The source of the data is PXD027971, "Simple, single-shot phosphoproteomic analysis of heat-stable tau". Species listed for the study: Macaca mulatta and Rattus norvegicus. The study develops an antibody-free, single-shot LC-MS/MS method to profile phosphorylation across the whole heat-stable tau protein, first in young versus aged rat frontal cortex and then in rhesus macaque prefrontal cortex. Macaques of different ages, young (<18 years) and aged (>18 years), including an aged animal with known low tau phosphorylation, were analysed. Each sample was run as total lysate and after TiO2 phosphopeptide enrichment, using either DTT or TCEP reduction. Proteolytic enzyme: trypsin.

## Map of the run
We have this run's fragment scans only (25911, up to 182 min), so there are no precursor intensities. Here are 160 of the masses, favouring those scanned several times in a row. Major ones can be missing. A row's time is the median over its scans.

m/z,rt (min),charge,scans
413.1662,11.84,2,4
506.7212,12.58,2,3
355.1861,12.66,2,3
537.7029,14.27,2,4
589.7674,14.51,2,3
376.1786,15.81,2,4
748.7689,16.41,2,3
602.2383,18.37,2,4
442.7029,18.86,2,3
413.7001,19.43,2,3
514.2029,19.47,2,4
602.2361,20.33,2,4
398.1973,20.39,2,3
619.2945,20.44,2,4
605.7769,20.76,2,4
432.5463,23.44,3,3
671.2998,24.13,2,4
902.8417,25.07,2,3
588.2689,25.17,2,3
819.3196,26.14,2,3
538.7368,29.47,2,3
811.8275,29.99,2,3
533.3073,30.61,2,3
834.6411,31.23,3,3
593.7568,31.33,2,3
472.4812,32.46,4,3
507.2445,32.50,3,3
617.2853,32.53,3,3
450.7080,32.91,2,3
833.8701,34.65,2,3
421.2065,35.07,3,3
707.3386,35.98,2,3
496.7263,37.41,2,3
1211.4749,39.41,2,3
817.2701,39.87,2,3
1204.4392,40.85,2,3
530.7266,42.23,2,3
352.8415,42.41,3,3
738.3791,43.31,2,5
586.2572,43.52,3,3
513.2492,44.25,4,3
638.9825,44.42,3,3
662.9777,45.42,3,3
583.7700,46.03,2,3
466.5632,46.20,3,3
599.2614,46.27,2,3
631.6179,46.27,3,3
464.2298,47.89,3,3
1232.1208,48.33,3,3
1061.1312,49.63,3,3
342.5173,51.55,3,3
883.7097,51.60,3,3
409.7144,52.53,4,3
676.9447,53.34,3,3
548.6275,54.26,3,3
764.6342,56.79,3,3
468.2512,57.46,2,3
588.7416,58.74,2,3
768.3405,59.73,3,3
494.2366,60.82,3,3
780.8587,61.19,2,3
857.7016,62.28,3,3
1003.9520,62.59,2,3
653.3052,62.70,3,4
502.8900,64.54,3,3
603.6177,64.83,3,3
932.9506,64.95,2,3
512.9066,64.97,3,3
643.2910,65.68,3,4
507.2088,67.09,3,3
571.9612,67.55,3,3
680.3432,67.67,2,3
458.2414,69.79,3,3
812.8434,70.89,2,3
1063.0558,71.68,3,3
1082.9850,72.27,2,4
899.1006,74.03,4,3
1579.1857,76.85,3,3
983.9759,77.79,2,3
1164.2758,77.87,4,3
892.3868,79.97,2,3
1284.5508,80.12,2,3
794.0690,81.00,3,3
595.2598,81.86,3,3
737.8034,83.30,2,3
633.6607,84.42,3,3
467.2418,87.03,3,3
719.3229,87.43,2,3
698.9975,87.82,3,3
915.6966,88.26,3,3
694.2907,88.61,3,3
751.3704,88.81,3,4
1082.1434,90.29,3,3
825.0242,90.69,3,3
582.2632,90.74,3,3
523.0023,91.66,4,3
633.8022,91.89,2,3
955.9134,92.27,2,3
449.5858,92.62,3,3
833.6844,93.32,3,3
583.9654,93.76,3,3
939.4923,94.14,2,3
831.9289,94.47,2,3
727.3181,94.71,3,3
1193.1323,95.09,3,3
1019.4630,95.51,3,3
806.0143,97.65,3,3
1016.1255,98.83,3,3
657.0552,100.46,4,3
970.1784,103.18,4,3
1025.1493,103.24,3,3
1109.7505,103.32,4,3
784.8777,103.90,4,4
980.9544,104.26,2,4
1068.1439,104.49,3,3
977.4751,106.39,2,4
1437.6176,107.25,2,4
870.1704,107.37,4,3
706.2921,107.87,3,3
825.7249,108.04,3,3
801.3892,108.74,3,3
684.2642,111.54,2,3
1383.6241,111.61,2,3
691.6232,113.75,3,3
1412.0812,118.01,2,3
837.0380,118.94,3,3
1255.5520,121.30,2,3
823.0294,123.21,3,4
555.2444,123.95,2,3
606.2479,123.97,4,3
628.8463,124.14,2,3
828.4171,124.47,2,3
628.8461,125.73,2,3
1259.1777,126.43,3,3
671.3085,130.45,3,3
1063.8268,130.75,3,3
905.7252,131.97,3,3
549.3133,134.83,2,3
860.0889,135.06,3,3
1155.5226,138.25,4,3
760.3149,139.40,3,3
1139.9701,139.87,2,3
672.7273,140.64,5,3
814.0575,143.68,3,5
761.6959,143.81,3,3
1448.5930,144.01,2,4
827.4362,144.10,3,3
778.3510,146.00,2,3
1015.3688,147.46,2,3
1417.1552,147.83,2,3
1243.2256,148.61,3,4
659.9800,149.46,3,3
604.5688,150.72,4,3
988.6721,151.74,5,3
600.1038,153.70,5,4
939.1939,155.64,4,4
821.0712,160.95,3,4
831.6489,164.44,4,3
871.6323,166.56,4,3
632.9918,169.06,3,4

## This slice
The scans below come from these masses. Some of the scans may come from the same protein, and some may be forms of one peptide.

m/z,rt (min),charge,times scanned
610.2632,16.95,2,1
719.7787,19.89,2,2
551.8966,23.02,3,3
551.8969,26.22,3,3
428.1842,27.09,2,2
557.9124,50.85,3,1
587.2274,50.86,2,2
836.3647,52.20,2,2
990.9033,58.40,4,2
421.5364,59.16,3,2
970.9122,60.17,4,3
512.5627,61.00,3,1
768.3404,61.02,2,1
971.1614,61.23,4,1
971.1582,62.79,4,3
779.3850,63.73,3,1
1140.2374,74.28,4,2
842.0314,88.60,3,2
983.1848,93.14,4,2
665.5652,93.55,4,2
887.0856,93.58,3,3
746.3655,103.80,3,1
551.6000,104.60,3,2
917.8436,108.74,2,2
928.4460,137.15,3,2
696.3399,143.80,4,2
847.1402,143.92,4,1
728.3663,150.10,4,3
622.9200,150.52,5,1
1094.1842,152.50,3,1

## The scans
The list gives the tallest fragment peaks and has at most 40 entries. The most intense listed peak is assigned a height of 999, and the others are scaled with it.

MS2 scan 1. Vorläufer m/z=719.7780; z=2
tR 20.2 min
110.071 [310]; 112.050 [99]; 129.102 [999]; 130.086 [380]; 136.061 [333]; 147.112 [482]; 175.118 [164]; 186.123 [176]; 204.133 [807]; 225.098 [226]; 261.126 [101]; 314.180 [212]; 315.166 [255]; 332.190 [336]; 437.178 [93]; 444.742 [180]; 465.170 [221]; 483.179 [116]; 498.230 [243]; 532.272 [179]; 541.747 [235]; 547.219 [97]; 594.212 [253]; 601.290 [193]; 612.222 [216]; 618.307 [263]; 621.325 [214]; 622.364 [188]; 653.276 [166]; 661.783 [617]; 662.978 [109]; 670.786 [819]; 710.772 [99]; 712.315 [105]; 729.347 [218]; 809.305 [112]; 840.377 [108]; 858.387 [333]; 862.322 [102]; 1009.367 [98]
Suggested sequence: EESHEQS[Phospho]AEQGK
Match confidence: 99%
Protein: SPARC-like protein 1 (SPARCL1, F6R2E7)
What each peak is:
  110.071 imm H
  129.102 y1-H2O
  130.086 y1-NH3
  147.112 y1
  186.123 y2-H2O
  204.133 y2
  225.098 int SH
  314.180 y3-H2O
  315.166 y3-NH3
  332.190 y3
  465.170 b4-H2O
  483.179 b4
  498.230 y9-H3PO4^2+
  532.272 y5
  541.747 y10-H3PO4^2+
  547.219 y9^2+
  594.212 b5-H2O
  601.290 y6-H3PO4
  612.222 b5
  670.786 p-H3PO4^2+
  710.772 p-H2O^2+
  729.347 y7-H3PO4
  809.305 b7-H3PO4
  858.387 y8-H3PO4
  1009.367 b9-H3PO4

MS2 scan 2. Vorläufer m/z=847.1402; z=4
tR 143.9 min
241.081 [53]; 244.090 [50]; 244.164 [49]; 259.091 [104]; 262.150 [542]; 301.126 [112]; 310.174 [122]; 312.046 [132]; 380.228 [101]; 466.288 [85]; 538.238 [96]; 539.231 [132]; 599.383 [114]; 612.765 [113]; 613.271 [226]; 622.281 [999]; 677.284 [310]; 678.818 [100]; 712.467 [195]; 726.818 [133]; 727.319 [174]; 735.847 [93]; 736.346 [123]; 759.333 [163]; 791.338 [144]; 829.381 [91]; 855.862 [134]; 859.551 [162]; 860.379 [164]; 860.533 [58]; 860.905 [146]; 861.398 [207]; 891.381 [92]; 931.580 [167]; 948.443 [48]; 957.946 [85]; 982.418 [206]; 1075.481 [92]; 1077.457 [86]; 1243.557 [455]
Suggested sequence: KKASALLFSS[Phospho]DEEDQWNIPASQTHSASDSR
Match confidence: 50%
Also possible: KKASALLFS[Phospho]SDEEDQWNIPASQTHSASDSR (prob. 40%)
The fragments leave the site open.
Protein: WASH complex subunit FAM21A (FAM21A, H9Z8S6)
What each peak is for the leading candidate:
  241.081 int EE-H2O
  244.090 int DQ
  259.091 int EE
  262.150 y2
  301.126 int WN
  538.238 y10^2+
  599.383 b6
  622.281 y6
  678.818 y13^2+
  712.467 b7
  735.847 y14^2+
  736.346 y14^2+ M+1
  759.333 y7
  860.379 y8
  1243.557 y12

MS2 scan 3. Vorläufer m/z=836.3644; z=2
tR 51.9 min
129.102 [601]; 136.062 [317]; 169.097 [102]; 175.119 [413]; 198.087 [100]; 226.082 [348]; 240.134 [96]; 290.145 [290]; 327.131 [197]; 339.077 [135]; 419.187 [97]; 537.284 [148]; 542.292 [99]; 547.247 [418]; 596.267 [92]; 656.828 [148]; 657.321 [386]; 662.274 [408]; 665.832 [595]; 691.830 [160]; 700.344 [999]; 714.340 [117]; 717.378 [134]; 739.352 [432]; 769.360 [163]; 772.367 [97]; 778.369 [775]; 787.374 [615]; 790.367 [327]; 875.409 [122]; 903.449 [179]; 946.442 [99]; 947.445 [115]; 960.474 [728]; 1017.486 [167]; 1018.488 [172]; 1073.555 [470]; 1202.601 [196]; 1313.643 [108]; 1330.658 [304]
Suggested sequence: SSS[Phospho]QELGLKDQEDR
Match confidence: 90%
Also possible: S[Phospho]SSQELGLKDQEDR (prob. 5%)
The fragments leave the site open.
Protein: SPARC-like protein 1 (SPARCL1, F6R2E7)
What each peak is for the leading candidate:
  175.119 y1
  290.145 y2
  419.187 y3
  537.284 y9^2+
  547.247 y4
  656.828 y11-H2O^2+
  657.321 y11-NH3^2+
  662.274 y5
  665.832 y11^2+
  700.344 y12-H3PO4^2+
  787.374 p-H3PO4^2+
  790.367 y6
  903.449 y7
  960.474 y8
  1073.555 y9
  1202.601 y10
  1313.643 y11-NH3
  1330.658 y11

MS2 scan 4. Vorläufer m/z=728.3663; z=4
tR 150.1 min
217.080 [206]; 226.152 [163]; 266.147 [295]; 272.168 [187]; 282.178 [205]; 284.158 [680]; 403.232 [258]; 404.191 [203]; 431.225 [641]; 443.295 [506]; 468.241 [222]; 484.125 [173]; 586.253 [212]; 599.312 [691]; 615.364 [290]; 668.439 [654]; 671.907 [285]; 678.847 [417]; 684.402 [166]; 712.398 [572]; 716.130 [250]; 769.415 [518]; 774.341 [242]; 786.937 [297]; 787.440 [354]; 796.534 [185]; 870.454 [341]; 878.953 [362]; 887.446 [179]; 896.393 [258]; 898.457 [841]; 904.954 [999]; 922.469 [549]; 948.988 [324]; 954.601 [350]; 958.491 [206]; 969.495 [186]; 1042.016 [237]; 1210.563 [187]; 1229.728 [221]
Suggested sequence: SPVFPALGEASS[Phospho]DDDLFQSAKPKPAKK
Match confidence: 85%
Also possible: SPVFPALGEAS[Phospho]SDDDLFQSAKPKPAKK (prob. 10%)
The fragments leave the site open.
Protein: WASH complex subunit FAM21A (FAM21A, H9Z8S6)
What each peak is for the leading candidate:
  226.152 int KP
  266.147 b3-H2O
  282.178 int PAL
  284.158 b3
  403.232 a4
  431.225 b4
  443.295 y4
  468.241 int PALGE
  599.312 b6
  615.364 y11^2+
  668.439 y6
  671.907 y12^2+
  684.402 a7
  712.398 b7
  769.415 b8
  786.937 y14^2+
  787.440 y14^2+ M+1
  796.534 y7
  878.953 y16-H3PO4^2+
  898.457 b9
  922.469 y17-H3PO4^2+
  954.601 y9
  969.495 b10
  1229.728 y11

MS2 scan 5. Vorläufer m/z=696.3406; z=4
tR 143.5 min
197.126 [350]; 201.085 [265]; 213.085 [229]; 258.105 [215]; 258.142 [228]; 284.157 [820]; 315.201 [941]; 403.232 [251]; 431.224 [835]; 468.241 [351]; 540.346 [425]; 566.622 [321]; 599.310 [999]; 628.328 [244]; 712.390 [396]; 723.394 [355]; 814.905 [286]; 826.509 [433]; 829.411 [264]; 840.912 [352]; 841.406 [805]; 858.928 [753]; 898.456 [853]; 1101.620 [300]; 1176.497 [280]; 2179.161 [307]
Against scan 4, the neutral mass is about 128.10 Da lighter. The peaks in common include that scan's b3, b4, b6, b7 and b9. Shifted by that mass: scan 4's y4 to 315.201 (y3 here), y6 to 540.346 (y5 here), y9 to 826.509 (y8 here), y11 to 1101.620 (y10 here).
Suggested sequence: SPVFPALGEASS[Phospho]DDDLFQSAKPKPAK
Match confidence: 80%
Also possible: SPVFPALGEAS[Phospho]SDDDLFQSAKPKPAK (prob. 5%)
The fragments leave the site open.
Protein: WASH complex subunit FAM21A (FAM21A, H9Z8S6)
What each peak is for the leading candidate:
  197.126 int PV
  201.085 int EA
  258.105 int GEA
  284.157 b3
  315.201 y3
  403.232 a4
  431.224 b4
  468.241 int PALGE
  540.346 y5
  599.310 b6
  712.390 b7
  814.905 y15-H3PO4^2+
  826.509 y8
  898.456 b9
  1101.620 y10

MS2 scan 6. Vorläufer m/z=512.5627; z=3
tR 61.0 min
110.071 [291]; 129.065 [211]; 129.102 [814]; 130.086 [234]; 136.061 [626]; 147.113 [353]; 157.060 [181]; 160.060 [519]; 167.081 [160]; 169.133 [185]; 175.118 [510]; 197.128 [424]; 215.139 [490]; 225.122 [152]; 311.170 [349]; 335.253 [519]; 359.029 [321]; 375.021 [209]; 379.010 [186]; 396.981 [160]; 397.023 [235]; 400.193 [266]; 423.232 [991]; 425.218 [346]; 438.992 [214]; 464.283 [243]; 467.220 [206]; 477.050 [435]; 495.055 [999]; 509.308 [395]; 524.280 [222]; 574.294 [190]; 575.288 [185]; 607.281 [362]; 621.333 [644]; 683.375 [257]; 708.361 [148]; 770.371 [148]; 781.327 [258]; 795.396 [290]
Suggested sequence: STSQGS[Phospho]ISSPVYSR
Match confidence: 25%
Also possible: STS[Phospho]QGSISSPVYSR (prob. 25%); S[Phospho]TSQGSISSPVYSR (prob. 20%); ST[Phospho]SQGSISSPVYSR (prob. 15%)
The fragments leave the site open.
Protein: Actin binding LIM protein 1 (ABLIM1, F6YH36)
What each peak is for the leading candidate:
  175.118 y1
  311.170 y5^2+
  524.280 y4
  621.333 y5
  708.361 y6
  795.396 y7

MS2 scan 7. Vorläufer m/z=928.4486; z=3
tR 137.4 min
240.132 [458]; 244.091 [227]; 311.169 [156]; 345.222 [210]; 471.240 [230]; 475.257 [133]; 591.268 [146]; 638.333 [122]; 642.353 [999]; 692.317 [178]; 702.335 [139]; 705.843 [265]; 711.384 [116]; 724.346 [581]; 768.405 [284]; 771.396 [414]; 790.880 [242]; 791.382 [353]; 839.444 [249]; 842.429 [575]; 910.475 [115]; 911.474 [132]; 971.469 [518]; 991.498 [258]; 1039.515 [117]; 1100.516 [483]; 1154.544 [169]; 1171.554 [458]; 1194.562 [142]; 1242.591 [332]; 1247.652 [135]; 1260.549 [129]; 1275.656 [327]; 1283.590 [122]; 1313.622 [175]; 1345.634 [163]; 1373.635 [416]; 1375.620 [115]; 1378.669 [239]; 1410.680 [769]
Suggested sequence: WQRPSS[Phospho]PPPFLPAAAEEAEPAEGLR
Match confidence: 80%
Also possible: WQRPS[Phospho]SPPPFLPAAAEEAEPAEGLR (prob. 20%)
The fragments leave the site open.
Protein: Taperin (TPRN, F7G3I4)
What each peak is for the leading candidate:
  240.132 int PAA
  311.169 int PAAA
  345.222 y3
  471.240 b3
  638.333 b11-H3PO4^2+
  642.353 y6
  705.843 y14^2+
  724.346 b6-H3PO4
  771.396 y7
  842.429 y8
  971.469 y9
  1100.516 y10
  1171.554 y11
  1242.591 y12
  1260.549 b10
  1275.656 b11-H3PO4
  1313.622 y13
  1345.634 a11
  1373.635 b11
  1410.680 y14

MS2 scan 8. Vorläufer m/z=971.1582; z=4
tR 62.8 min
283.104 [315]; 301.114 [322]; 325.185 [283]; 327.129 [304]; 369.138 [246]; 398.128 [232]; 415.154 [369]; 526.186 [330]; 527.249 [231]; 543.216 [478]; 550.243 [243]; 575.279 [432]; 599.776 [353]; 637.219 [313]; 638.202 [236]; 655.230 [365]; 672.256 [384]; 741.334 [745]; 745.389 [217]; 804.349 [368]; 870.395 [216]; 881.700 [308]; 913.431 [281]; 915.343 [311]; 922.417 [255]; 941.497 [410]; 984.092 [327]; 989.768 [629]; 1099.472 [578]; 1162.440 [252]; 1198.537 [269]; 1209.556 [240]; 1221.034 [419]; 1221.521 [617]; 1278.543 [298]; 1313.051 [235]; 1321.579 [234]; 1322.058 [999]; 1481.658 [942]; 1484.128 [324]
Suggested sequence: DQGNQEQDPNISN[Deamidated]GEEEEEKEPGEVGTHNDNQEGK
Match confidence: 50%
Also possible: something else (prob. 50%)
Protein: SPARC-like protein 1 (SPARCL1, F6R2E7), if the peptide is right
What each peak is:
  283.104 b3-H2O
  301.114 b3
  325.185 int PNI
  327.129 int DPN
  398.128 b4-NH3
  415.154 b4
  526.186 b5-NH3
  527.249 int PNISN[Deamidated]
  543.216 b5
  550.243 y10^2+
  575.279 y5
  599.776 y11^2+
  655.230 b6-NH3
  672.256 b6
  741.334 y14^2+
  804.349 y7
  881.700 y24^3+
  915.343 b8
  989.768 y27^3+
  1099.472 y10
  1198.537 y11
  1221.034 y22^2+
  1221.521 b11-H2O
  1278.543 y23^2+
  1313.051 y24-H2O^2+
  1322.058 y24^2+
  1481.658 y14
  1484.128 y27^2+

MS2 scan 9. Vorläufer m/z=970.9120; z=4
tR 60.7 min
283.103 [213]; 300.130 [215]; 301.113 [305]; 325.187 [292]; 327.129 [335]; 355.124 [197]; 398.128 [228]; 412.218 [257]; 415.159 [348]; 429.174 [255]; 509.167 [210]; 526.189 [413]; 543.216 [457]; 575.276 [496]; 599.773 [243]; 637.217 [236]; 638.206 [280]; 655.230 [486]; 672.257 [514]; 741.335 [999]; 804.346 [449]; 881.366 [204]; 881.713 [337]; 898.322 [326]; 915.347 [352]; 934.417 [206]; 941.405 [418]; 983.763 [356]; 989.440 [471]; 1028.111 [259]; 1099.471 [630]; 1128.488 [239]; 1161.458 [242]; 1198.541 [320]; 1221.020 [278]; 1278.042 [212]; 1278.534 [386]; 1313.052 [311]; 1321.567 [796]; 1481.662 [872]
Suggested sequence: DQGNQEQDPNISNGEEEEEKEPGEVGTHNDNQEGK
Match confidence: 90%
Protein: SPARC-like protein 1 (SPARCL1, F6R2E7)
What each peak is:
  283.103 b3-H2O
  300.130 int QGN
  301.113 b3
  325.187 int PNI
  327.129 int DPN
  398.128 b4-NH3
  412.218 int PNIS
  415.159 b4
  429.174 int GNQE
  526.189 b5-NH3
  543.216 b5
  575.276 y5
  599.773 y11^2+
  655.230 b6-NH3
  672.257 b6
  741.335 y14^2+
  804.346 y7
  881.366 y24^3+
  898.322 b8-NH3
  915.347 b8
  934.417 y17^2+
  941.405 y8
  989.440 y27^3+
  1099.471 y10
  1198.541 y11
  1221.020 y22^2+
  1278.042 y23^2+
  1278.534 y23^2+ M+1
  1313.052 y24-NH3^2+
  1321.567 y24^2+
  1481.662 y14

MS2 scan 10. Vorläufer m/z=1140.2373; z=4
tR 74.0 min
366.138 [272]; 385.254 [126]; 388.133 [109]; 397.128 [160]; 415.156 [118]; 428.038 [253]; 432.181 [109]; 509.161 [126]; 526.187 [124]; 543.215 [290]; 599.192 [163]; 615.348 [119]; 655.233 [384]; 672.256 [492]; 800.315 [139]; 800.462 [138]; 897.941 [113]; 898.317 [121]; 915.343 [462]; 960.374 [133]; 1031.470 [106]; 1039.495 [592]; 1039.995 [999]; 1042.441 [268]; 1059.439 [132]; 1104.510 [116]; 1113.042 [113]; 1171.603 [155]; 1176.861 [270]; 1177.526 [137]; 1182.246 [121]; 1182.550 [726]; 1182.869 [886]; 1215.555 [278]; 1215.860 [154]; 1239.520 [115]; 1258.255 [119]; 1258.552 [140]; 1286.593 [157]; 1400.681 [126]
Suggested sequence: DQGNQEQDPNIS[Phospho]NGEEEEEKEPGEVGTHNDNQEGKTELPR via the M+1 peak
Match confidence: 50%
Also possible: DQGNQEQDPNIS[Phospho]N[Deamidated]GEEEEEKEPGEVGTHNDNQEGKTELPR (prob. 35%); something else (prob. 15%)
A deamidated peptide is hard to tell from a heavier isotope of the unmodified one.
Protein: SPARC-like protein 1 (SPARCL1, F6R2E7)
What each peak is for the leading candidate:
  385.254 y3
  388.133 int EEE
  415.156 b4
  526.187 b5-NH3
  543.215 b5
  615.348 y5
  655.233 b6-NH3
  672.256 b6
  800.315 b7
  800.462 y7
  897.941 y16^2+
  898.317 b8-NH3
  915.343 b8
  1039.495 y19^2+
  1039.995 y19^2+ M+1
  1171.603 y10
  1239.520 b11
  1400.681 y12

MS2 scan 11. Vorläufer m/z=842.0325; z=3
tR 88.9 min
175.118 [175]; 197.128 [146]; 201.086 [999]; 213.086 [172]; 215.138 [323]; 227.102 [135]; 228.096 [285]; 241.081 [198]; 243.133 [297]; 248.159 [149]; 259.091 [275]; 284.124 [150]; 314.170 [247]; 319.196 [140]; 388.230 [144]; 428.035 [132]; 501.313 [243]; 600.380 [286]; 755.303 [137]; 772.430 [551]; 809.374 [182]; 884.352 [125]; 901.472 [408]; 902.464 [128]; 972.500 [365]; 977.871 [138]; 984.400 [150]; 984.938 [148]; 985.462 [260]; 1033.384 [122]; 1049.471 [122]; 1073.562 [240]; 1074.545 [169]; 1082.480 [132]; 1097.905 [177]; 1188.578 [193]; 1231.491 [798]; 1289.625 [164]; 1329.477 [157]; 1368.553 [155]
Suggested sequence: S[Phospho]ASTESGFHNHTDTAEGDVLAAAR
Match confidence: 35%
Also possible: S[Phospho]ASTESGFHNHTDTAEGDVIAAAR (prob. 35%); SAS[Phospho]TESGFHNHTDTAEGDVLAAAR (prob. 20%); SAST[Phospho]ESGFHNHTDTAEGDVLAAAR (prob. 5%)
Protein: Amyloid beta A4 protein-binding family A member 1 (APBA1, H9FTT1)
What each peak is for the leading candidate:
  175.118 y1
  228.096 b3-H3PO4
  388.230 y4
  501.313 y5
  600.380 y6
  772.430 y8
  809.374 p-H3PO4^3+
  901.472 y9
  972.500 y10
  1049.471 y20^2+
  1073.562 y11
  1188.578 y12
  1289.625 y13

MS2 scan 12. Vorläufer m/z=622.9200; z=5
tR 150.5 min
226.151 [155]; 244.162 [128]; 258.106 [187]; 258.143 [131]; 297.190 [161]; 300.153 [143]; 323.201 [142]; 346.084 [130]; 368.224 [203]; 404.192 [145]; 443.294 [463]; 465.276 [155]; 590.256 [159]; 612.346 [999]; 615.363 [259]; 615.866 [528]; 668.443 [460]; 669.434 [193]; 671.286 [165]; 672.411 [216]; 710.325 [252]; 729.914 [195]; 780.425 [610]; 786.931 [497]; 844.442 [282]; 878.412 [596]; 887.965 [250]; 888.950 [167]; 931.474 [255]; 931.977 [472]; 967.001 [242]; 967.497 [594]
Suggested sequence: AKS[Phospho]PVFPALGEASSDDDLFQSAKPKPAKK via the M+1 peak
Match confidence: 90%
Protein: WASH complex subunit FAM21A (FAM21A, H9Z8S6)
What each peak is:
  258.106 int GEA
  297.190 int AKP
  300.153 int LGE
  346.084 int DDD
  404.192 b7^2+
  443.294 y4
  465.276 b5-H3PO4
  612.346 b6-H3PO4
  615.363 y11^2+
  615.866 y11^2+ M+1
  668.443 y6
  710.325 b6
  780.425 b8-H3PO4
  786.931 y14^2+
  844.442 y15^2+
  878.412 b8
  887.965 y16^2+
  931.474 y17^2+
  931.977 y17^2+ M+1
  967.001 y18^2+
  967.497 y18^2+ M+1

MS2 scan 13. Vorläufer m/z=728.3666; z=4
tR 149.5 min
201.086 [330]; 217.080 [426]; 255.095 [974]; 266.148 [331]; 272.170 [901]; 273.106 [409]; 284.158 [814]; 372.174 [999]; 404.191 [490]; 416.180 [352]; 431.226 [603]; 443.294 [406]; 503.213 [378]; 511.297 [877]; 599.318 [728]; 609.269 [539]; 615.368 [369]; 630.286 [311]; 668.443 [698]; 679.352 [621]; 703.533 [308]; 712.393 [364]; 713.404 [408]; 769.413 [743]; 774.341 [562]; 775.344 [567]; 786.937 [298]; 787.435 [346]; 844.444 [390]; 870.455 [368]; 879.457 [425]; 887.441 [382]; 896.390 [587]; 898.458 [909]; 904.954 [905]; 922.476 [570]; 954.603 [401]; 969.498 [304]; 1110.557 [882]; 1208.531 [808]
Suggested sequence: SPVFPALGEASS[Phospho]DDDLFQSAKPKPAKK
Match confidence: 45%
Also possible: SPVFPALGEAS[Phospho]SDDDLFQSAKPKPAKK (prob. 45%)
The fragments leave the site open.
Protein: WASH complex subunit FAM21A (FAM21A, H9Z8S6)
What each peak is for the leading candidate:
  266.148 b3-H2O
  284.158 b3
  431.226 b4
  443.294 y4
  599.318 b6
  615.368 y11^2+
  668.443 y6
  712.393 b7
  769.413 b8
  786.937 y14^2+
  787.435 y14^2+ M+1
  844.444 y15^2+
  898.458 b9
  922.476 y17-H3PO4^2+
  954.603 y9
  969.498 b10

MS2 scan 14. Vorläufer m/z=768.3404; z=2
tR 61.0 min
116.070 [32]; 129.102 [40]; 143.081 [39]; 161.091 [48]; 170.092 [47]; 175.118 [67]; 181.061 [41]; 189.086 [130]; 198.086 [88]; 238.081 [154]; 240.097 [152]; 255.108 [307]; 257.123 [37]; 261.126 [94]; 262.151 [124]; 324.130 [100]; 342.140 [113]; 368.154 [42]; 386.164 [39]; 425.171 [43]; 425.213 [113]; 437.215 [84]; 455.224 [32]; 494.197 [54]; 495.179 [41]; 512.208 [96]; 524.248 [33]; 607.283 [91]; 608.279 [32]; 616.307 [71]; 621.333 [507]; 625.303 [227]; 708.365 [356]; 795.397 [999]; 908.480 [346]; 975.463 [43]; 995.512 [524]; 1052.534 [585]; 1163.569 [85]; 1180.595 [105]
Suggested sequence: STS[Phospho]QGSISSPVYSR
Match confidence: 98%
Protein: Actin binding LIM protein 1 (ABLIM1, F6YH36)
What each peak is:
  161.091 a2
  175.118 y1
  189.086 b2
  262.151 y2
  386.164 b4-H3PO4
  425.213 y3
  621.333 y5
  708.365 y6
  795.397 y7
  908.480 y8
  995.512 y9
  1052.534 y10
  1163.569 y11-NH3
  1180.595 y11

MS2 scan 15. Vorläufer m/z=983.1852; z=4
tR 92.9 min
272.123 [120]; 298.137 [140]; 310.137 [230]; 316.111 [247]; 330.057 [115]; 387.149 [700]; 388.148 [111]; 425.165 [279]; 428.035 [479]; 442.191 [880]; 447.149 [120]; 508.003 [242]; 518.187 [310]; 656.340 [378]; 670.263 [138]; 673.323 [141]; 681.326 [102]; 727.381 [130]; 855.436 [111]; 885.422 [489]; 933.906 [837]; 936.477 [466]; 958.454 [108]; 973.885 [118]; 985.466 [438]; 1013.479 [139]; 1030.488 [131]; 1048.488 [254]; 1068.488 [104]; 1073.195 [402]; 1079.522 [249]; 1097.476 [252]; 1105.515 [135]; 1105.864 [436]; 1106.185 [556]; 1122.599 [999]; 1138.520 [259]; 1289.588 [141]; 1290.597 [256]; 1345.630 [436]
Suggested sequence: AAEDMPEAEQDLERPPT[Phospho]PTGGRPDS[Phospho]PGLQAPAGQQR
Match confidence: 85%
Also possible: something else (prob. 15%)
Protein: Amyloid beta A4 protein-binding family A member 1 (APBA1, H9FTT1)
What each peak is:
  272.123 b3
  298.137 int PEA
  316.111 int AED
  387.149 b4
  447.149 int AEDM
  518.187 b5
  656.340 y6
  670.263 int PEAEQD
  727.381 y7
  855.436 y8
  936.477 y19-H3PO4^2+
  985.466 y19^2+
  1122.599 y11
  1289.588 y12

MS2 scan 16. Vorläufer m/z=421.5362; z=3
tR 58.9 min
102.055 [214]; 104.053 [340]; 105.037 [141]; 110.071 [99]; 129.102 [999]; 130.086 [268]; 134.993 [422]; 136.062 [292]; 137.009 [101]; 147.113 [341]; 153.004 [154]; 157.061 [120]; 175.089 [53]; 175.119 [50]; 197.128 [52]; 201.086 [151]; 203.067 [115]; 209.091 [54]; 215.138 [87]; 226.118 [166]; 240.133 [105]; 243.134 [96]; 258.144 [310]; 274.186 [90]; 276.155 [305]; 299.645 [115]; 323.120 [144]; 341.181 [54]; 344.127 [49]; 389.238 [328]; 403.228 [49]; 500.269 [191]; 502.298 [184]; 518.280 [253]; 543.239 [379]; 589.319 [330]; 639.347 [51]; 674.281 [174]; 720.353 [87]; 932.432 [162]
Suggested sequence: SDKPDMAEIEK
Match confidence: 99%
Protein: Thymosin beta-4 (Tmsb4x, P62329, Rattus norvegicus)
What each peak is:
  102.055 imm E
  104.053 imm M
  129.102 y1-H2O
  130.086 y1-NH3
  147.113 y1
  201.086 int AE
  203.067 b2
  215.138 int EI-CO
  243.134 int EI
  258.144 y2-H2O
  276.155 y2
  341.181 int DKP
  344.127 int PDM
  389.238 y3
  500.269 y4-H2O
  518.280 y4
  543.239 b5
  589.319 y5
  674.281 b6
  720.353 y6
  932.432 y8

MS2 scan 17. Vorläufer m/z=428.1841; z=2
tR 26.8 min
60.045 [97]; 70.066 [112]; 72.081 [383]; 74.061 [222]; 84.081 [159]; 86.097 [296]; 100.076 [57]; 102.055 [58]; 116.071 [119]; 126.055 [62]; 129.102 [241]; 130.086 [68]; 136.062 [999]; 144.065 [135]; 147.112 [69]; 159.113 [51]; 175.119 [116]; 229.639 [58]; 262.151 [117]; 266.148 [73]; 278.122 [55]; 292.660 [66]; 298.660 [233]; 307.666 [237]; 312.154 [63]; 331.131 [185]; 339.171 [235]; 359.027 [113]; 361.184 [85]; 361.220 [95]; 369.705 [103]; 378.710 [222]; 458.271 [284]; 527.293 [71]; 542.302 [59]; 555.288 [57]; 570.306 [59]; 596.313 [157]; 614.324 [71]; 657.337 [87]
Suggested sequence: [Acetyl]-TSS[Phospho]PVSR
Match confidence: 98%
Protein: Protein FAM195B (EGK_09100, G7NHA3)
What each peak is:
  60.045 imm S
  70.066 imm P
  72.081 imm V
  74.061 imm T
  116.071 a1
  144.065 b1
  175.119 y1
  229.639 y4^2+
  262.151 y2
  307.666 y6-H3PO4^2+
  361.220 y3
  458.271 y4
  527.293 y5-H3PO4
  614.324 y6-H3PO4

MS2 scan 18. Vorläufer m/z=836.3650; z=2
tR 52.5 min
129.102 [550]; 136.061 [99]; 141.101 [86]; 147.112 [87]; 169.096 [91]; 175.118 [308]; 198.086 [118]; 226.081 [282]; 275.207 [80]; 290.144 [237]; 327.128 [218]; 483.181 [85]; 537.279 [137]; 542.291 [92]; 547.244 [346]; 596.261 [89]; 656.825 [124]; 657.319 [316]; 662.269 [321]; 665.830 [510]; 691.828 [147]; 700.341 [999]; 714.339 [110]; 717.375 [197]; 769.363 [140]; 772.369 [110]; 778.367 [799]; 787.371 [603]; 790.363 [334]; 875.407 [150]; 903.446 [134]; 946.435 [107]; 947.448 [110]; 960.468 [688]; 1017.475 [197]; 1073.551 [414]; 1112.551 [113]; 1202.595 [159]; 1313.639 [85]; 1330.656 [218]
The same precursor as scan 3. Shared peaks include scan 3's y6, y7, y8, y9, y9^2+, y10, y11 and y11^2+.
Suggested sequence: SSS[Phospho]QELGLKDQEDR
Match confidence: 90%
Also possible: S[Phospho]SSQELGLKDQEDR (prob. 5%)
The fragments leave the site open.
Protein: SPARC-like protein 1 (SPARCL1, F6R2E7)
What each peak is for the leading candidate:
  175.118 y1
  290.144 y2
  537.279 y9^2+
  547.244 y4
  656.825 y11-H2O^2+
  657.319 y11-NH3^2+
  662.269 y5
  665.830 y11^2+
  700.341 y12-H3PO4^2+
  787.371 p-H3PO4^2+
  790.363 y6
  903.446 y7
  960.468 y8
  1073.551 y9
  1202.595 y10
  1330.656 y11

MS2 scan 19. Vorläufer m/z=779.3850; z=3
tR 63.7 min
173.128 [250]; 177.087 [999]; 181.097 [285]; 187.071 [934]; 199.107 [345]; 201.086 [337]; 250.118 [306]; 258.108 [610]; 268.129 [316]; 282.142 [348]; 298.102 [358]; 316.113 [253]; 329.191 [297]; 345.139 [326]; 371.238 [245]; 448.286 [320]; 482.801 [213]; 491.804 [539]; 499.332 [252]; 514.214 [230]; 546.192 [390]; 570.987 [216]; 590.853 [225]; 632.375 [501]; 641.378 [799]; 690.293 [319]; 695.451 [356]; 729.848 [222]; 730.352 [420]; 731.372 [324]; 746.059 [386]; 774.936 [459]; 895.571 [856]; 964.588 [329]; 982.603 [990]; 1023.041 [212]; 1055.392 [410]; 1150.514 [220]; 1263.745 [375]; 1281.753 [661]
Suggested sequence: ITRKPVTVSPTTPTS[Phospho]PTEGEAS
Match confidence: 85%
Also possible: something else (prob. 15%)
Protein: Dynein light intermediate chain (DYNC1LI1, H9FVA0)
What each peak is:
  177.087 y2
  181.097 int PT-H2O
  187.071 int EG
  199.107 int PT
  201.086 int EA
  258.108 int GEA
  298.102 int EGE-H2O
  316.113 int EGE
  345.139 y4-H2O
  371.238 b3
  448.286 b8^2+
  482.801 b9-H2O^2+
  491.804 b9^2+
  499.332 b4
  514.214 int PTEGE
  590.853 b11^2+
  632.375 b12-H2O^2+
  641.378 b12^2+
  690.293 y7
  695.451 b6
  774.936 b15-H3PO4^2+
  895.571 b8
  964.588 b9-H2O
  982.603 b9
  1055.392 y10
  1263.745 b12-H2O
  1281.753 b12

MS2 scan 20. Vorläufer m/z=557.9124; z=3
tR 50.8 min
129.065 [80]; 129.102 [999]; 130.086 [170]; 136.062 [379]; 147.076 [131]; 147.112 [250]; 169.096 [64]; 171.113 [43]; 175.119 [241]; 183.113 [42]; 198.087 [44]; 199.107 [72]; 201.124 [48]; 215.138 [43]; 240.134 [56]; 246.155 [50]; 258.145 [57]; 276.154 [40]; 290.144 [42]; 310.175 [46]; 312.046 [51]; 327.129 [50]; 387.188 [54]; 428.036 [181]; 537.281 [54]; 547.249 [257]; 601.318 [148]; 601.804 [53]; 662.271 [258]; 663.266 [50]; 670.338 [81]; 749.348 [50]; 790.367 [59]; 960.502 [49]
Suggested sequence: S[Phospho]SSQELGLKDQEDR
Match confidence: 35%
Also possible: SS[Phospho]SQELGLKDQEDR (prob. 35%); SSS[Phospho]QELGLKDQEDR (prob. 30%)
The fragments leave the site open.
Protein: SPARC-like protein 1 (SPARCL1, F6R2E7)
What each peak is for the leading candidate:
  175.119 y1
  290.144 y2
  537.281 y9^2+
  547.249 y4
  601.804 y10^2+
  662.271 y5
  790.367 y6

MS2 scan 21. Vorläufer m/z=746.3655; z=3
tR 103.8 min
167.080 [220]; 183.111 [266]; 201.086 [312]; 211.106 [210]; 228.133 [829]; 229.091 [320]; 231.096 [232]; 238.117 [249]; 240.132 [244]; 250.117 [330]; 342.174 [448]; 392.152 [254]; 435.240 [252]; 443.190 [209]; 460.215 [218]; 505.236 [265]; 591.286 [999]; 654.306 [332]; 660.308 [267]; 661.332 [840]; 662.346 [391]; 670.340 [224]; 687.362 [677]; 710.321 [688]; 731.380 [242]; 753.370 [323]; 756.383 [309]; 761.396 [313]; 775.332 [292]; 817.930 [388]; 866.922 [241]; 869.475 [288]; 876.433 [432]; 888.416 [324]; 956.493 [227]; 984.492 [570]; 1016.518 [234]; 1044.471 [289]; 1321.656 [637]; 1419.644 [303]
Suggested sequence: INNYLTVPAHKLDS[Phospho]PTMSR
Match confidence: 99%
Protein: Sodium/hydrogen exchanger (SLC9A1, H9FYP5)
What each peak is:
  211.106 b2-NH3
  228.133 b2
  229.091 int NN
  342.174 b3
  392.152 int NNY
  505.236 b4
  591.286 y5
  660.308 y6-H3PO4
  661.332 y12-H3PO4^2+
  710.321 y12^2+
  761.396 y14-H3PO4^2+
  775.332 y7-H3PO4
  817.930 y15-H3PO4^2+
  866.922 y15^2+
  888.416 y8-H3PO4
  956.493 y17-H3PO4^2+
  1016.518 y9-H3PO4
  1321.656 y12-H3PO4
  1419.644 y12

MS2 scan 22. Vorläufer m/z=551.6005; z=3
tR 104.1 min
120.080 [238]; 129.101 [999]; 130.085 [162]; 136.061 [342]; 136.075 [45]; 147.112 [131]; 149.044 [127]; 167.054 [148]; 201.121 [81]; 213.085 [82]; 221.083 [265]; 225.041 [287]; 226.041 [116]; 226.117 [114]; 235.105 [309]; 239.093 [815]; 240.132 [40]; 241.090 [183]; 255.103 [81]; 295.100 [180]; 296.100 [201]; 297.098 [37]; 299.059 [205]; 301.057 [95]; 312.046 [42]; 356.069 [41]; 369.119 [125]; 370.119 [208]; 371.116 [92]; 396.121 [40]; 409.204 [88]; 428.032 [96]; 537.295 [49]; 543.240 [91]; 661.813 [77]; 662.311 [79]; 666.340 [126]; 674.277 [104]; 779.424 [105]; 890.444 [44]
Compared with scan 16, the neutral mass is about 390.19 Da heavier. Shared peaks include that scan's b5, b6 and y1. Shifted by that mass: that scan's y2 to 666.340 (y5 here), y3 to 779.424 (y6 here).
Suggested sequence: SDKPDMAEIEKFDK
Match confidence: 99%
Protein: Thymosin beta-4 (Tmsb4x, P62329, Rattus norvegicus)
What each peak is:
  120.080 imm F
  129.101 y1-H2O
  130.085 y1-NH3
  147.112 y1
  409.204 y3
  537.295 y4
  543.240 b5
  661.813 y11^2+
  662.311 y11^2+ M+1
  666.340 y5
  674.277 b6
  779.424 y6

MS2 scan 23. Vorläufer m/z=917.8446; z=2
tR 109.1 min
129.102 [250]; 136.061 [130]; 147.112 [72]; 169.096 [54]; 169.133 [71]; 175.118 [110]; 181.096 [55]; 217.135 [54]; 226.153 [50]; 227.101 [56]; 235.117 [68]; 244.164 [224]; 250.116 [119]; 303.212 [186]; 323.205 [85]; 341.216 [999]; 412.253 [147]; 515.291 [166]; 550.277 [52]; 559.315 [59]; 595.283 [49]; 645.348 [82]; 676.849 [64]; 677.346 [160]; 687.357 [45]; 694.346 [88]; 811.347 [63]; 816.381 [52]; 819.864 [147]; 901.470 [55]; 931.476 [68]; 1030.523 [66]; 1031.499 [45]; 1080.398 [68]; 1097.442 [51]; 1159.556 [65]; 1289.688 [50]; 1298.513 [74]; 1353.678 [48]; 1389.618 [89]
Suggested sequence: T[Phospho]PS[Phospho]DDEEDNLFAPPK
Match confidence: 99%
Protein: WASH complex subunit FAM21A (FAM21A, H9Z8S6)
What each peak is:
  129.102 y1-H2O
  147.112 y1
  169.096 int AP
  181.096 b2-H3PO4
  226.153 y2-H2O
  244.164 y2
  323.205 y3-H2O
  341.216 y3
  412.253 y4
  559.315 y5
  901.470 y8
  1159.556 y10
  1389.618 y12

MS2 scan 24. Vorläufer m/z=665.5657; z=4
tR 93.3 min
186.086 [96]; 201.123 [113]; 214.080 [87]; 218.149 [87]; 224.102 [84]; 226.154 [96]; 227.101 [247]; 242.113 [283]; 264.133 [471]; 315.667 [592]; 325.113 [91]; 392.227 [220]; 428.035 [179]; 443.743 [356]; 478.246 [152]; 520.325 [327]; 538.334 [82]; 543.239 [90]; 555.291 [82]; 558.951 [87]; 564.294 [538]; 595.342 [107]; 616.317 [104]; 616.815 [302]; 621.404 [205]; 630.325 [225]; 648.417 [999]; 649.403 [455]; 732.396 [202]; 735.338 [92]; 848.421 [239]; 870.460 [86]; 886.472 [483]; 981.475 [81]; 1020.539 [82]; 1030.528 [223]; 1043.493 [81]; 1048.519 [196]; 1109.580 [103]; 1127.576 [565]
Suggested sequence: TSSES[Phospho]IYSRPGSSIPGSPGHTIYAK
Match confidence: 20%
Also possible: TS[Phospho]SESIYSRPGSSIPGSPGHTIYAK (prob. 15%); TSS[Phospho]ESIYSRPGSSIPGSPGHTIYAK (prob. 15%); TSSESIYS[Phospho]RPGSSIPGSPGHTIYAK (prob. 10%); something else (prob. 40%)
The fragments leave the site open.
Protein: Actin binding LIM protein 1 (ABLIM1, F6YH36), if the peptide is right
What each peak is for the leading candidate:
  201.123 y2-NH3
  218.149 y2
  224.102 int PGS-H2O
  242.113 int PGS
  443.743 y8^2+
  478.246 y9-H2O^2+
  555.291 y11-H2O^2+
  564.294 y11^2+
  595.342 y5
  732.396 y6
  886.472 y8
  1030.528 y10
  1109.580 y11-H2O
  1127.576 y11

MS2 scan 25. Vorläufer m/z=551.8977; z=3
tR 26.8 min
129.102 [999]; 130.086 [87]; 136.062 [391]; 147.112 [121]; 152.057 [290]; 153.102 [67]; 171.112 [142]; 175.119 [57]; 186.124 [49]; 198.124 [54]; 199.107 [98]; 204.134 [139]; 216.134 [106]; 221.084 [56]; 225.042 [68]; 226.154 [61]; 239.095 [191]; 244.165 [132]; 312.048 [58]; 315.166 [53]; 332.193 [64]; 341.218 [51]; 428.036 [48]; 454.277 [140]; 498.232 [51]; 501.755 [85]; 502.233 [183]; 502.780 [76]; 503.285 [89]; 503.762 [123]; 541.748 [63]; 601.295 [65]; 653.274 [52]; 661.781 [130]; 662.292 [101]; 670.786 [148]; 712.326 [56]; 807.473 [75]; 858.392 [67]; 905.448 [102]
Against scan 1, this peptide measures about 215.13 Da heavier. Shared peaks include scan 1's y1, y2 and y3.
Suggested sequence: SKEESHEQS[Phospho]AEQGK
Match confidence: 98%
Protein: SPARC-like protein 1 (SPARCL1, F6R2E7)
What each peak is:
  129.102 y1-H2O
  130.086 y1-NH3
  147.112 y1
  186.124 y2-H2O
  198.124 b2-H2O
  199.107 b2-NH3
  204.134 y2
  216.134 b2
  315.166 y3-NH3
  332.193 y3
  498.232 y9-H3PO4^2+
  541.748 y10-H3PO4^2+
  601.295 y6-H3PO4
  670.786 y12-H3PO4^2+
  858.392 y8-H3PO4

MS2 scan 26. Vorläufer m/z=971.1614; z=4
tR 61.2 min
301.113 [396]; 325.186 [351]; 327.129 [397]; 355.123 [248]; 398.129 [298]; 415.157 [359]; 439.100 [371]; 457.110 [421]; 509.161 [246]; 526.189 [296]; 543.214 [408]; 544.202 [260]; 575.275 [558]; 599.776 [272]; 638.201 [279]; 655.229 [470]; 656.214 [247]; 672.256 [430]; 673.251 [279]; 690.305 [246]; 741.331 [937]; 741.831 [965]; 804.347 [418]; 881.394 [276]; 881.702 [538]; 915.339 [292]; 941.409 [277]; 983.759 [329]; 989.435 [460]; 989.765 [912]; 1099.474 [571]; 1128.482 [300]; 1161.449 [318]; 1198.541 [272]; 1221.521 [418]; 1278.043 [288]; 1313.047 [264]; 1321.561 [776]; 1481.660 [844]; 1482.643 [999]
Suggested sequence: DQGNQEQDPNISNGEEEEEKEPGEVGTHNDNQEGK via the M+1 peak
Match confidence: 75%
Also possible: DQGNQEQDPN[Deamidated]ISNGEEEEEKEPGEVGTHNDNQEGK (prob. 10%); something else (prob. 15%)
A deamidated peptide is hard to tell from a heavier isotope of the unmodified one.
Protein: SPARC-like protein 1 (SPARCL1, F6R2E7)
What each peak is for the leading candidate:
  301.113 b3
  325.186 int PNI
  327.129 int DPN
  398.129 b4-NH3
  415.157 b4
  526.189 b5-NH3
  543.214 b5
  575.275 y5
  599.776 y11^2+
  655.229 b6-NH3
  672.256 b6
  690.305 y6
  741.331 y14^2+
  741.831 y14^2+ M+1
  804.347 y7
  915.339 b8
  941.409 y8
  989.435 y27^3+
  989.765 y27^3+ M+1
  1099.474 y10
  1198.541 y11
  1221.521 b11-H2O
  1278.043 y23^2+
  1313.047 y24-NH3^2+
  1321.561 y24^2+
  1481.660 y14

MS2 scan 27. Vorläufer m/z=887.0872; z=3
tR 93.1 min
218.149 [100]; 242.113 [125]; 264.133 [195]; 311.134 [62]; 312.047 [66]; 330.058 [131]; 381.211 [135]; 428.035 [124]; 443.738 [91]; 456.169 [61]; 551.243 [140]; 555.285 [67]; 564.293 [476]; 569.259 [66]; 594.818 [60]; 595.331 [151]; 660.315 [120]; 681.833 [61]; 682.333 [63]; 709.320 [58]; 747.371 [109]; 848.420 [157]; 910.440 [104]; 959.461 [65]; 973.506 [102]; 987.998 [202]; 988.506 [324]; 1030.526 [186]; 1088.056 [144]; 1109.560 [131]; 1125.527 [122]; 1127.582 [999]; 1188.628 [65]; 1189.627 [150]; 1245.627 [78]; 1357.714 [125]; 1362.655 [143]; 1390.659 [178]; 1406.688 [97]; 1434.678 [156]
Suggested sequence: TS[Phospho]SESIYSRPGSSIPGSPGHTIYAK
Match confidence: 40%
Also possible: T[Phospho]SSESIYSRPGSSIPGSPGHTIYAK (prob. 30%); TSS[Phospho]ESIYSRPGSSIPGSPGHTIYAK (prob. 20%)
The fragments leave the site open.
Protein: Actin binding LIM protein 1 (ABLIM1, F6YH36)
What each peak is for the leading candidate:
  218.149 y2
  242.113 int PGS
  381.211 y3
  443.738 y8^2+
  555.285 y11-H2O^2+
  564.293 y11^2+
  973.506 y9
  987.998 y19^2+
  988.506 y19^2+ M+1
  1030.526 y10
  1088.056 y21^2+
  1109.560 y11-H2O
  1127.582 y11
  1434.678 b14-H3PO4

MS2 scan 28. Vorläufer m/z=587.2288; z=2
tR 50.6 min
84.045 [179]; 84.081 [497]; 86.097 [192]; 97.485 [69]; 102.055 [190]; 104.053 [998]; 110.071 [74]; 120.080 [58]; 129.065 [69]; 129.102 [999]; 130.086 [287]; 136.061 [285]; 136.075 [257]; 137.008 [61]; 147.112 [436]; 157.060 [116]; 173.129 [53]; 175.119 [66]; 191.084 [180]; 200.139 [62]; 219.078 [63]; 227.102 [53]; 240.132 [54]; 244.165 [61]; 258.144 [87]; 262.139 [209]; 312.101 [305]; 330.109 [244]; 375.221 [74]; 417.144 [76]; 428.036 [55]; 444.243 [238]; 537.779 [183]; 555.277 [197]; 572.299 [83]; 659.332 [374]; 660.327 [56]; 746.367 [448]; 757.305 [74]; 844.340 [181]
Suggested sequence: [Gln->pyro-Glu]-QSMSSQS[Phospho]LDK
Match confidence: 98%
Protein: Amyloid beta A4 protein-binding family A member 1 (APBA1, H9FTT1)
What each peak is:
  84.045 a1
  84.081 imm K-NH3
  86.097 imm L/I
  104.053 imm M
  129.102 y1-H2O
  130.086 y1-NH3
  147.112 y1
  191.084 int SM-CO
  219.078 int SM
  262.139 y2
  312.101 b3-H2O
  330.109 b3
  375.221 y3
  417.144 b4
  444.243 y4-H3PO4
  572.299 y5-H3PO4
  659.332 y6-H3PO4
  746.367 y7-H3PO4
  757.305 y6
  844.340 y7

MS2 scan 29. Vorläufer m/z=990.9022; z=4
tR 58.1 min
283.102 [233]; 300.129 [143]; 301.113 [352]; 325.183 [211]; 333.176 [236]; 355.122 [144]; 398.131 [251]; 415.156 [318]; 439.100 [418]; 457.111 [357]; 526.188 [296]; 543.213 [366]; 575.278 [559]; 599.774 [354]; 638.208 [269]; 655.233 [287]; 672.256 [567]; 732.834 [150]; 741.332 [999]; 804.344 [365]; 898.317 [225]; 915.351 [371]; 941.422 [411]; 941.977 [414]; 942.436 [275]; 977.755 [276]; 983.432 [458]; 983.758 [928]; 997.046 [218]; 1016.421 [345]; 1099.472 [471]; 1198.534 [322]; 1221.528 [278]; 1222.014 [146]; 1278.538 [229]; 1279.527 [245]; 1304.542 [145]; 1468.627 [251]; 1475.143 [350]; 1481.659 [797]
Relative to scan 9, the neutral mass is about 79.96 Da heavier. Recurring here: that scan's b6, y5, y7, y10, y11, y11^2+, y14 and y14^2+.
Suggested sequence: DQGNQEQDPNIS[Phospho]NGEEEEEKEPGEVGTHNDNQEGK
Match confidence: 90%
Protein: SPARC-like protein 1 (SPARCL1, F6R2E7)
What each peak is:
  283.102 b3-H2O
  300.129 int QGN
  301.113 b3
  333.176 y3
  398.131 b4-NH3
  415.156 b4
  526.188 b5-NH3
  543.213 b5
  575.278 y5
  599.774 y11^2+
  655.233 b6-NH3
  672.256 b6
  741.332 y14^2+
  804.344 y7
  898.317 b8-NH3
  1099.472 y10
  1198.534 y11
  1481.659 y14

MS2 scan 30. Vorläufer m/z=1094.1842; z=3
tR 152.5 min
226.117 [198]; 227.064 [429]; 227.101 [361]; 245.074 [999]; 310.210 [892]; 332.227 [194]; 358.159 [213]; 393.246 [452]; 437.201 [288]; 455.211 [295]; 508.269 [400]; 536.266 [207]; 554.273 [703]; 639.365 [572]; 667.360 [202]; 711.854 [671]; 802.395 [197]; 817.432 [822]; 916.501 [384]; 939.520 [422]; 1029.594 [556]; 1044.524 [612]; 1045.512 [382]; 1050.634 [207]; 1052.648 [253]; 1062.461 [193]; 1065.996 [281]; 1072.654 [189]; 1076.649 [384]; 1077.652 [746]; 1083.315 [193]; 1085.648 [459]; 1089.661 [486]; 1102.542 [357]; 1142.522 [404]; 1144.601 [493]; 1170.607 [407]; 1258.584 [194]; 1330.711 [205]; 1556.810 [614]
Suggested sequence: EDLPVITIDPAS[Phospho]PQS[Phospho]PESVDLVNEELKGK via the M+1 peak
Match confidence: 65%
Also possible: EDLPVITIDPAS[Phospho]PQ[Deamidated]S[Phospho]PESVDLVNEELKGK (prob. 15%); something else (prob. 20%)
A deamidated peptide is hard to tell from a heavier isotope of the unmodified one.
Protein: Sodium/hydrogen exchanger (SLC9A1, H9FYP5), if the peptide is right
What each peak is for the leading candidate:
  226.117 int PQ
  227.064 b2-H2O
  227.101 int PE
  245.074 b2
  310.210 int LPV
  332.227 y3
  358.159 b3
  437.201 b4-H2O
  455.211 b4
  536.266 b5-H2O
  554.273 b5
  639.365 a6
  667.360 b6
  817.432 y7
  916.501 y8
  1029.594 y9
  1144.601 y10
  1330.711 y12
  1556.810 y14

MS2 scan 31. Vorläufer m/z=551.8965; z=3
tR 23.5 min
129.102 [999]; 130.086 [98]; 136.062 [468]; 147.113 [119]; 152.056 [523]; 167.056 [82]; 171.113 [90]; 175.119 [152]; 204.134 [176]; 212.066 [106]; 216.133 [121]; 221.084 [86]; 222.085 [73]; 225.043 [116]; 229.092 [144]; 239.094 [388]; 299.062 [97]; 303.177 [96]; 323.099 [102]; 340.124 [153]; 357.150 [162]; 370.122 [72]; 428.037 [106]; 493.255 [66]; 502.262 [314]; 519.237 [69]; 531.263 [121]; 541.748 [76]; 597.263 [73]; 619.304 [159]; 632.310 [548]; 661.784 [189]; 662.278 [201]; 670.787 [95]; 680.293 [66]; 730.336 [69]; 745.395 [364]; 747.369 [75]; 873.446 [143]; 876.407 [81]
The same precursor as scan 25, but 3 min earlier. A modification may sit on another residue here, which would move the fragments between the two sites. Recurring here: scan 25's b2, y1 and y2.
Suggested sequence: SKEES[Phospho]HEQSAEQGK
Match confidence: 98%
Protein: SPARC-like protein 1 (SPARCL1, F6R2E7)
What each peak is:
  129.102 y1-H2O
  130.086 y1-NH3
  147.113 y1
  204.134 y2
  216.133 b2
  519.237 p-H3PO4^3+
  541.748 y10-H3PO4^2+
  619.304 y6
  670.787 y12-H3PO4^2+
  680.293 b6-H3PO4
  730.336 y7-NH3
  747.369 y7
  876.407 y8

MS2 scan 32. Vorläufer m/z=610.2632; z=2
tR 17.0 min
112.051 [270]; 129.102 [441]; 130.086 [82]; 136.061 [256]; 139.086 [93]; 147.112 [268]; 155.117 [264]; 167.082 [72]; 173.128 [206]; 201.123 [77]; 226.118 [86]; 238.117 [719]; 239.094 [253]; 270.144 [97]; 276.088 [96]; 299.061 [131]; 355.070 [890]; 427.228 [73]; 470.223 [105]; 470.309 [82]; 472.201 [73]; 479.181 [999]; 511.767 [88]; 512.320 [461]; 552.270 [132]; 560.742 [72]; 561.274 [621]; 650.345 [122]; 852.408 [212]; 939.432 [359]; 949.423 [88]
Suggested sequence: none found

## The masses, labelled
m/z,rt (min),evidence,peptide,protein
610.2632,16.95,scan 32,unassigned,-
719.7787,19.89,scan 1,EESHEQS[Phospho]AEQGK,SPARCL1
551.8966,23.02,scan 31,SKEES[Phospho]HEQSAEQGK,SPARCL1
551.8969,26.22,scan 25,SKEESHEQS[Phospho]AEQGK,SPARCL1
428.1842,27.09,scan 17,[Acetyl]-TSS[Phospho]PVSR,Protein FAM195B (G7NHA3)
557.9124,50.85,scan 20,S[Phospho]SSQELGLKDQEDR (site uncertain),SPARCL1
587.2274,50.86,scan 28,[Gln->pyro-Glu]-QSMSSQS[Phospho]LDK,APBA1
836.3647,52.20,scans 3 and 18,SSS[Phospho]QELGLKDQEDR (site uncertain),SPARCL1
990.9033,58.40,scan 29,DQGNQEQDPNIS[Phospho]NGEEEEEKEPGEVGTHNDNQEGK,SPARCL1
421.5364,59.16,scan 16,SDKPDMAEIEK,Tmsb4x
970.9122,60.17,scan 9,DQGNQEQDPNISNGEEEEEKEPGEVGTHNDNQEGK,SPARCL1
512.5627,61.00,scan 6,STSQGS[Phospho]ISSPVYSR (site uncertain),ABLIM1
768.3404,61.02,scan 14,STS[Phospho]QGSISSPVYSR,ABLIM1
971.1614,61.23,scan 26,DQGNQEQDPNISNGEEEEEKEPGEVGTHNDNQEGK via the M+1 peak (uncertain),SPARCL1
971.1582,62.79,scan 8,DQGNQEQDPNISN[Deamidated]GEEEEEKEPGEVGTHNDNQEGK (uncertain),"SPARCL1, if the peptide is right"
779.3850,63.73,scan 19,ITRKPVTVSPTTPTS[Phospho]PTEGEAS,DYNC1LI1
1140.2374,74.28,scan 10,DQGNQEQDPNIS[Phospho]NGEEEEEKEPGEVGTHNDNQEGKTELPR via the M+1 peak (uncertain),SPARCL1
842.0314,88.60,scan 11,S[Phospho]ASTESGFHNHTDTAEGDVLAAAR (site uncertain),APBA1
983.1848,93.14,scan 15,AAEDMPEAEQDLERPPT[Phospho]PTGGRPDS[Phospho]PGLQAPAGQQR,APBA1
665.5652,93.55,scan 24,TSSES[Phospho]IYSRPGSSIPGSPGHTIYAK (only a guess),"ABLIM1, if the peptide is right"
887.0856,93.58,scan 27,TS[Phospho]SESIYSRPGSSIPGSPGHTIYAK (site uncertain),ABLIM1
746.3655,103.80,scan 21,INNYLTVPAHKLDS[Phospho]PTMSR,SLC9A1
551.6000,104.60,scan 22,SDKPDMAEIEKFDK,Tmsb4x
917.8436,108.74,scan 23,T[Phospho]PS[Phospho]DDEEDNLFAPPK,FAM21A
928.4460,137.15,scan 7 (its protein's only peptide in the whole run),WQRPSS[Phospho]PPPFLPAAAEEAEPAEGLR (site uncertain),TPRN (rests on one peptide)
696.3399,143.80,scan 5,SPVFPALGEASS[Phospho]DDDLFQSAKPKPAK (site uncertain),FAM21A
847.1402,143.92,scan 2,KKASALLFSS[Phospho]DEEDQWNIPASQTHSASDSR (site uncertain),FAM21A
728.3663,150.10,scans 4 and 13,SPVFPALGEASS[Phospho]DDDLFQSAKPKPAKK (site uncertain),FAM21A
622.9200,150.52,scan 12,AKS[Phospho]PVFPALGEASSDDDLFQSAKPKPAKK via the M+1 peak,FAM21A
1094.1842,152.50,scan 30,EDLPVITIDPAS[Phospho]PQS[Phospho]PESVDLVNEELKGK via the M+1 peak (uncertain),"SLC9A1, if the peptide is right"

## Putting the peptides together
- Scans 1, 3, 9, 10, 18, 20, 25, 26, 29 and 31: 5 peptides of SPARC-like protein 1 (SPARCL1, F6R2E7). These scans cover residues 76-103 and 187-226 of its 673 residues. Scan 8 may belong here too.
- Scans 2, 4, 5, 12, 13 and 23: 5 peptides of WASH complex subunit FAM21A (FAM21A, H9Z8S6). These scans cover residues 331-345, 609-638 and 1161-1189 of its 1335 residues.
- Scans 6, 14 and 27: 2 peptides of Actin binding LIM protein 1 (ABLIM1, F6YH36). These scans cover residues 351-375 and 450-463 of its 778 residues. Scan 24 may belong here too.
- Scans 11, 15 and 28: 3 peptides of Amyloid beta A4 protein-binding family A member 1 (APBA1, H9FTT1). These scans cover residues 79-102 and 280-325 of its 838 residues.
- Scans 16 and 22: 2 peptides of Thymosin beta-4 (Tmsb4x, P62329, Rattus norvegicus). These scans cover residues 2-15 of its 44 residues.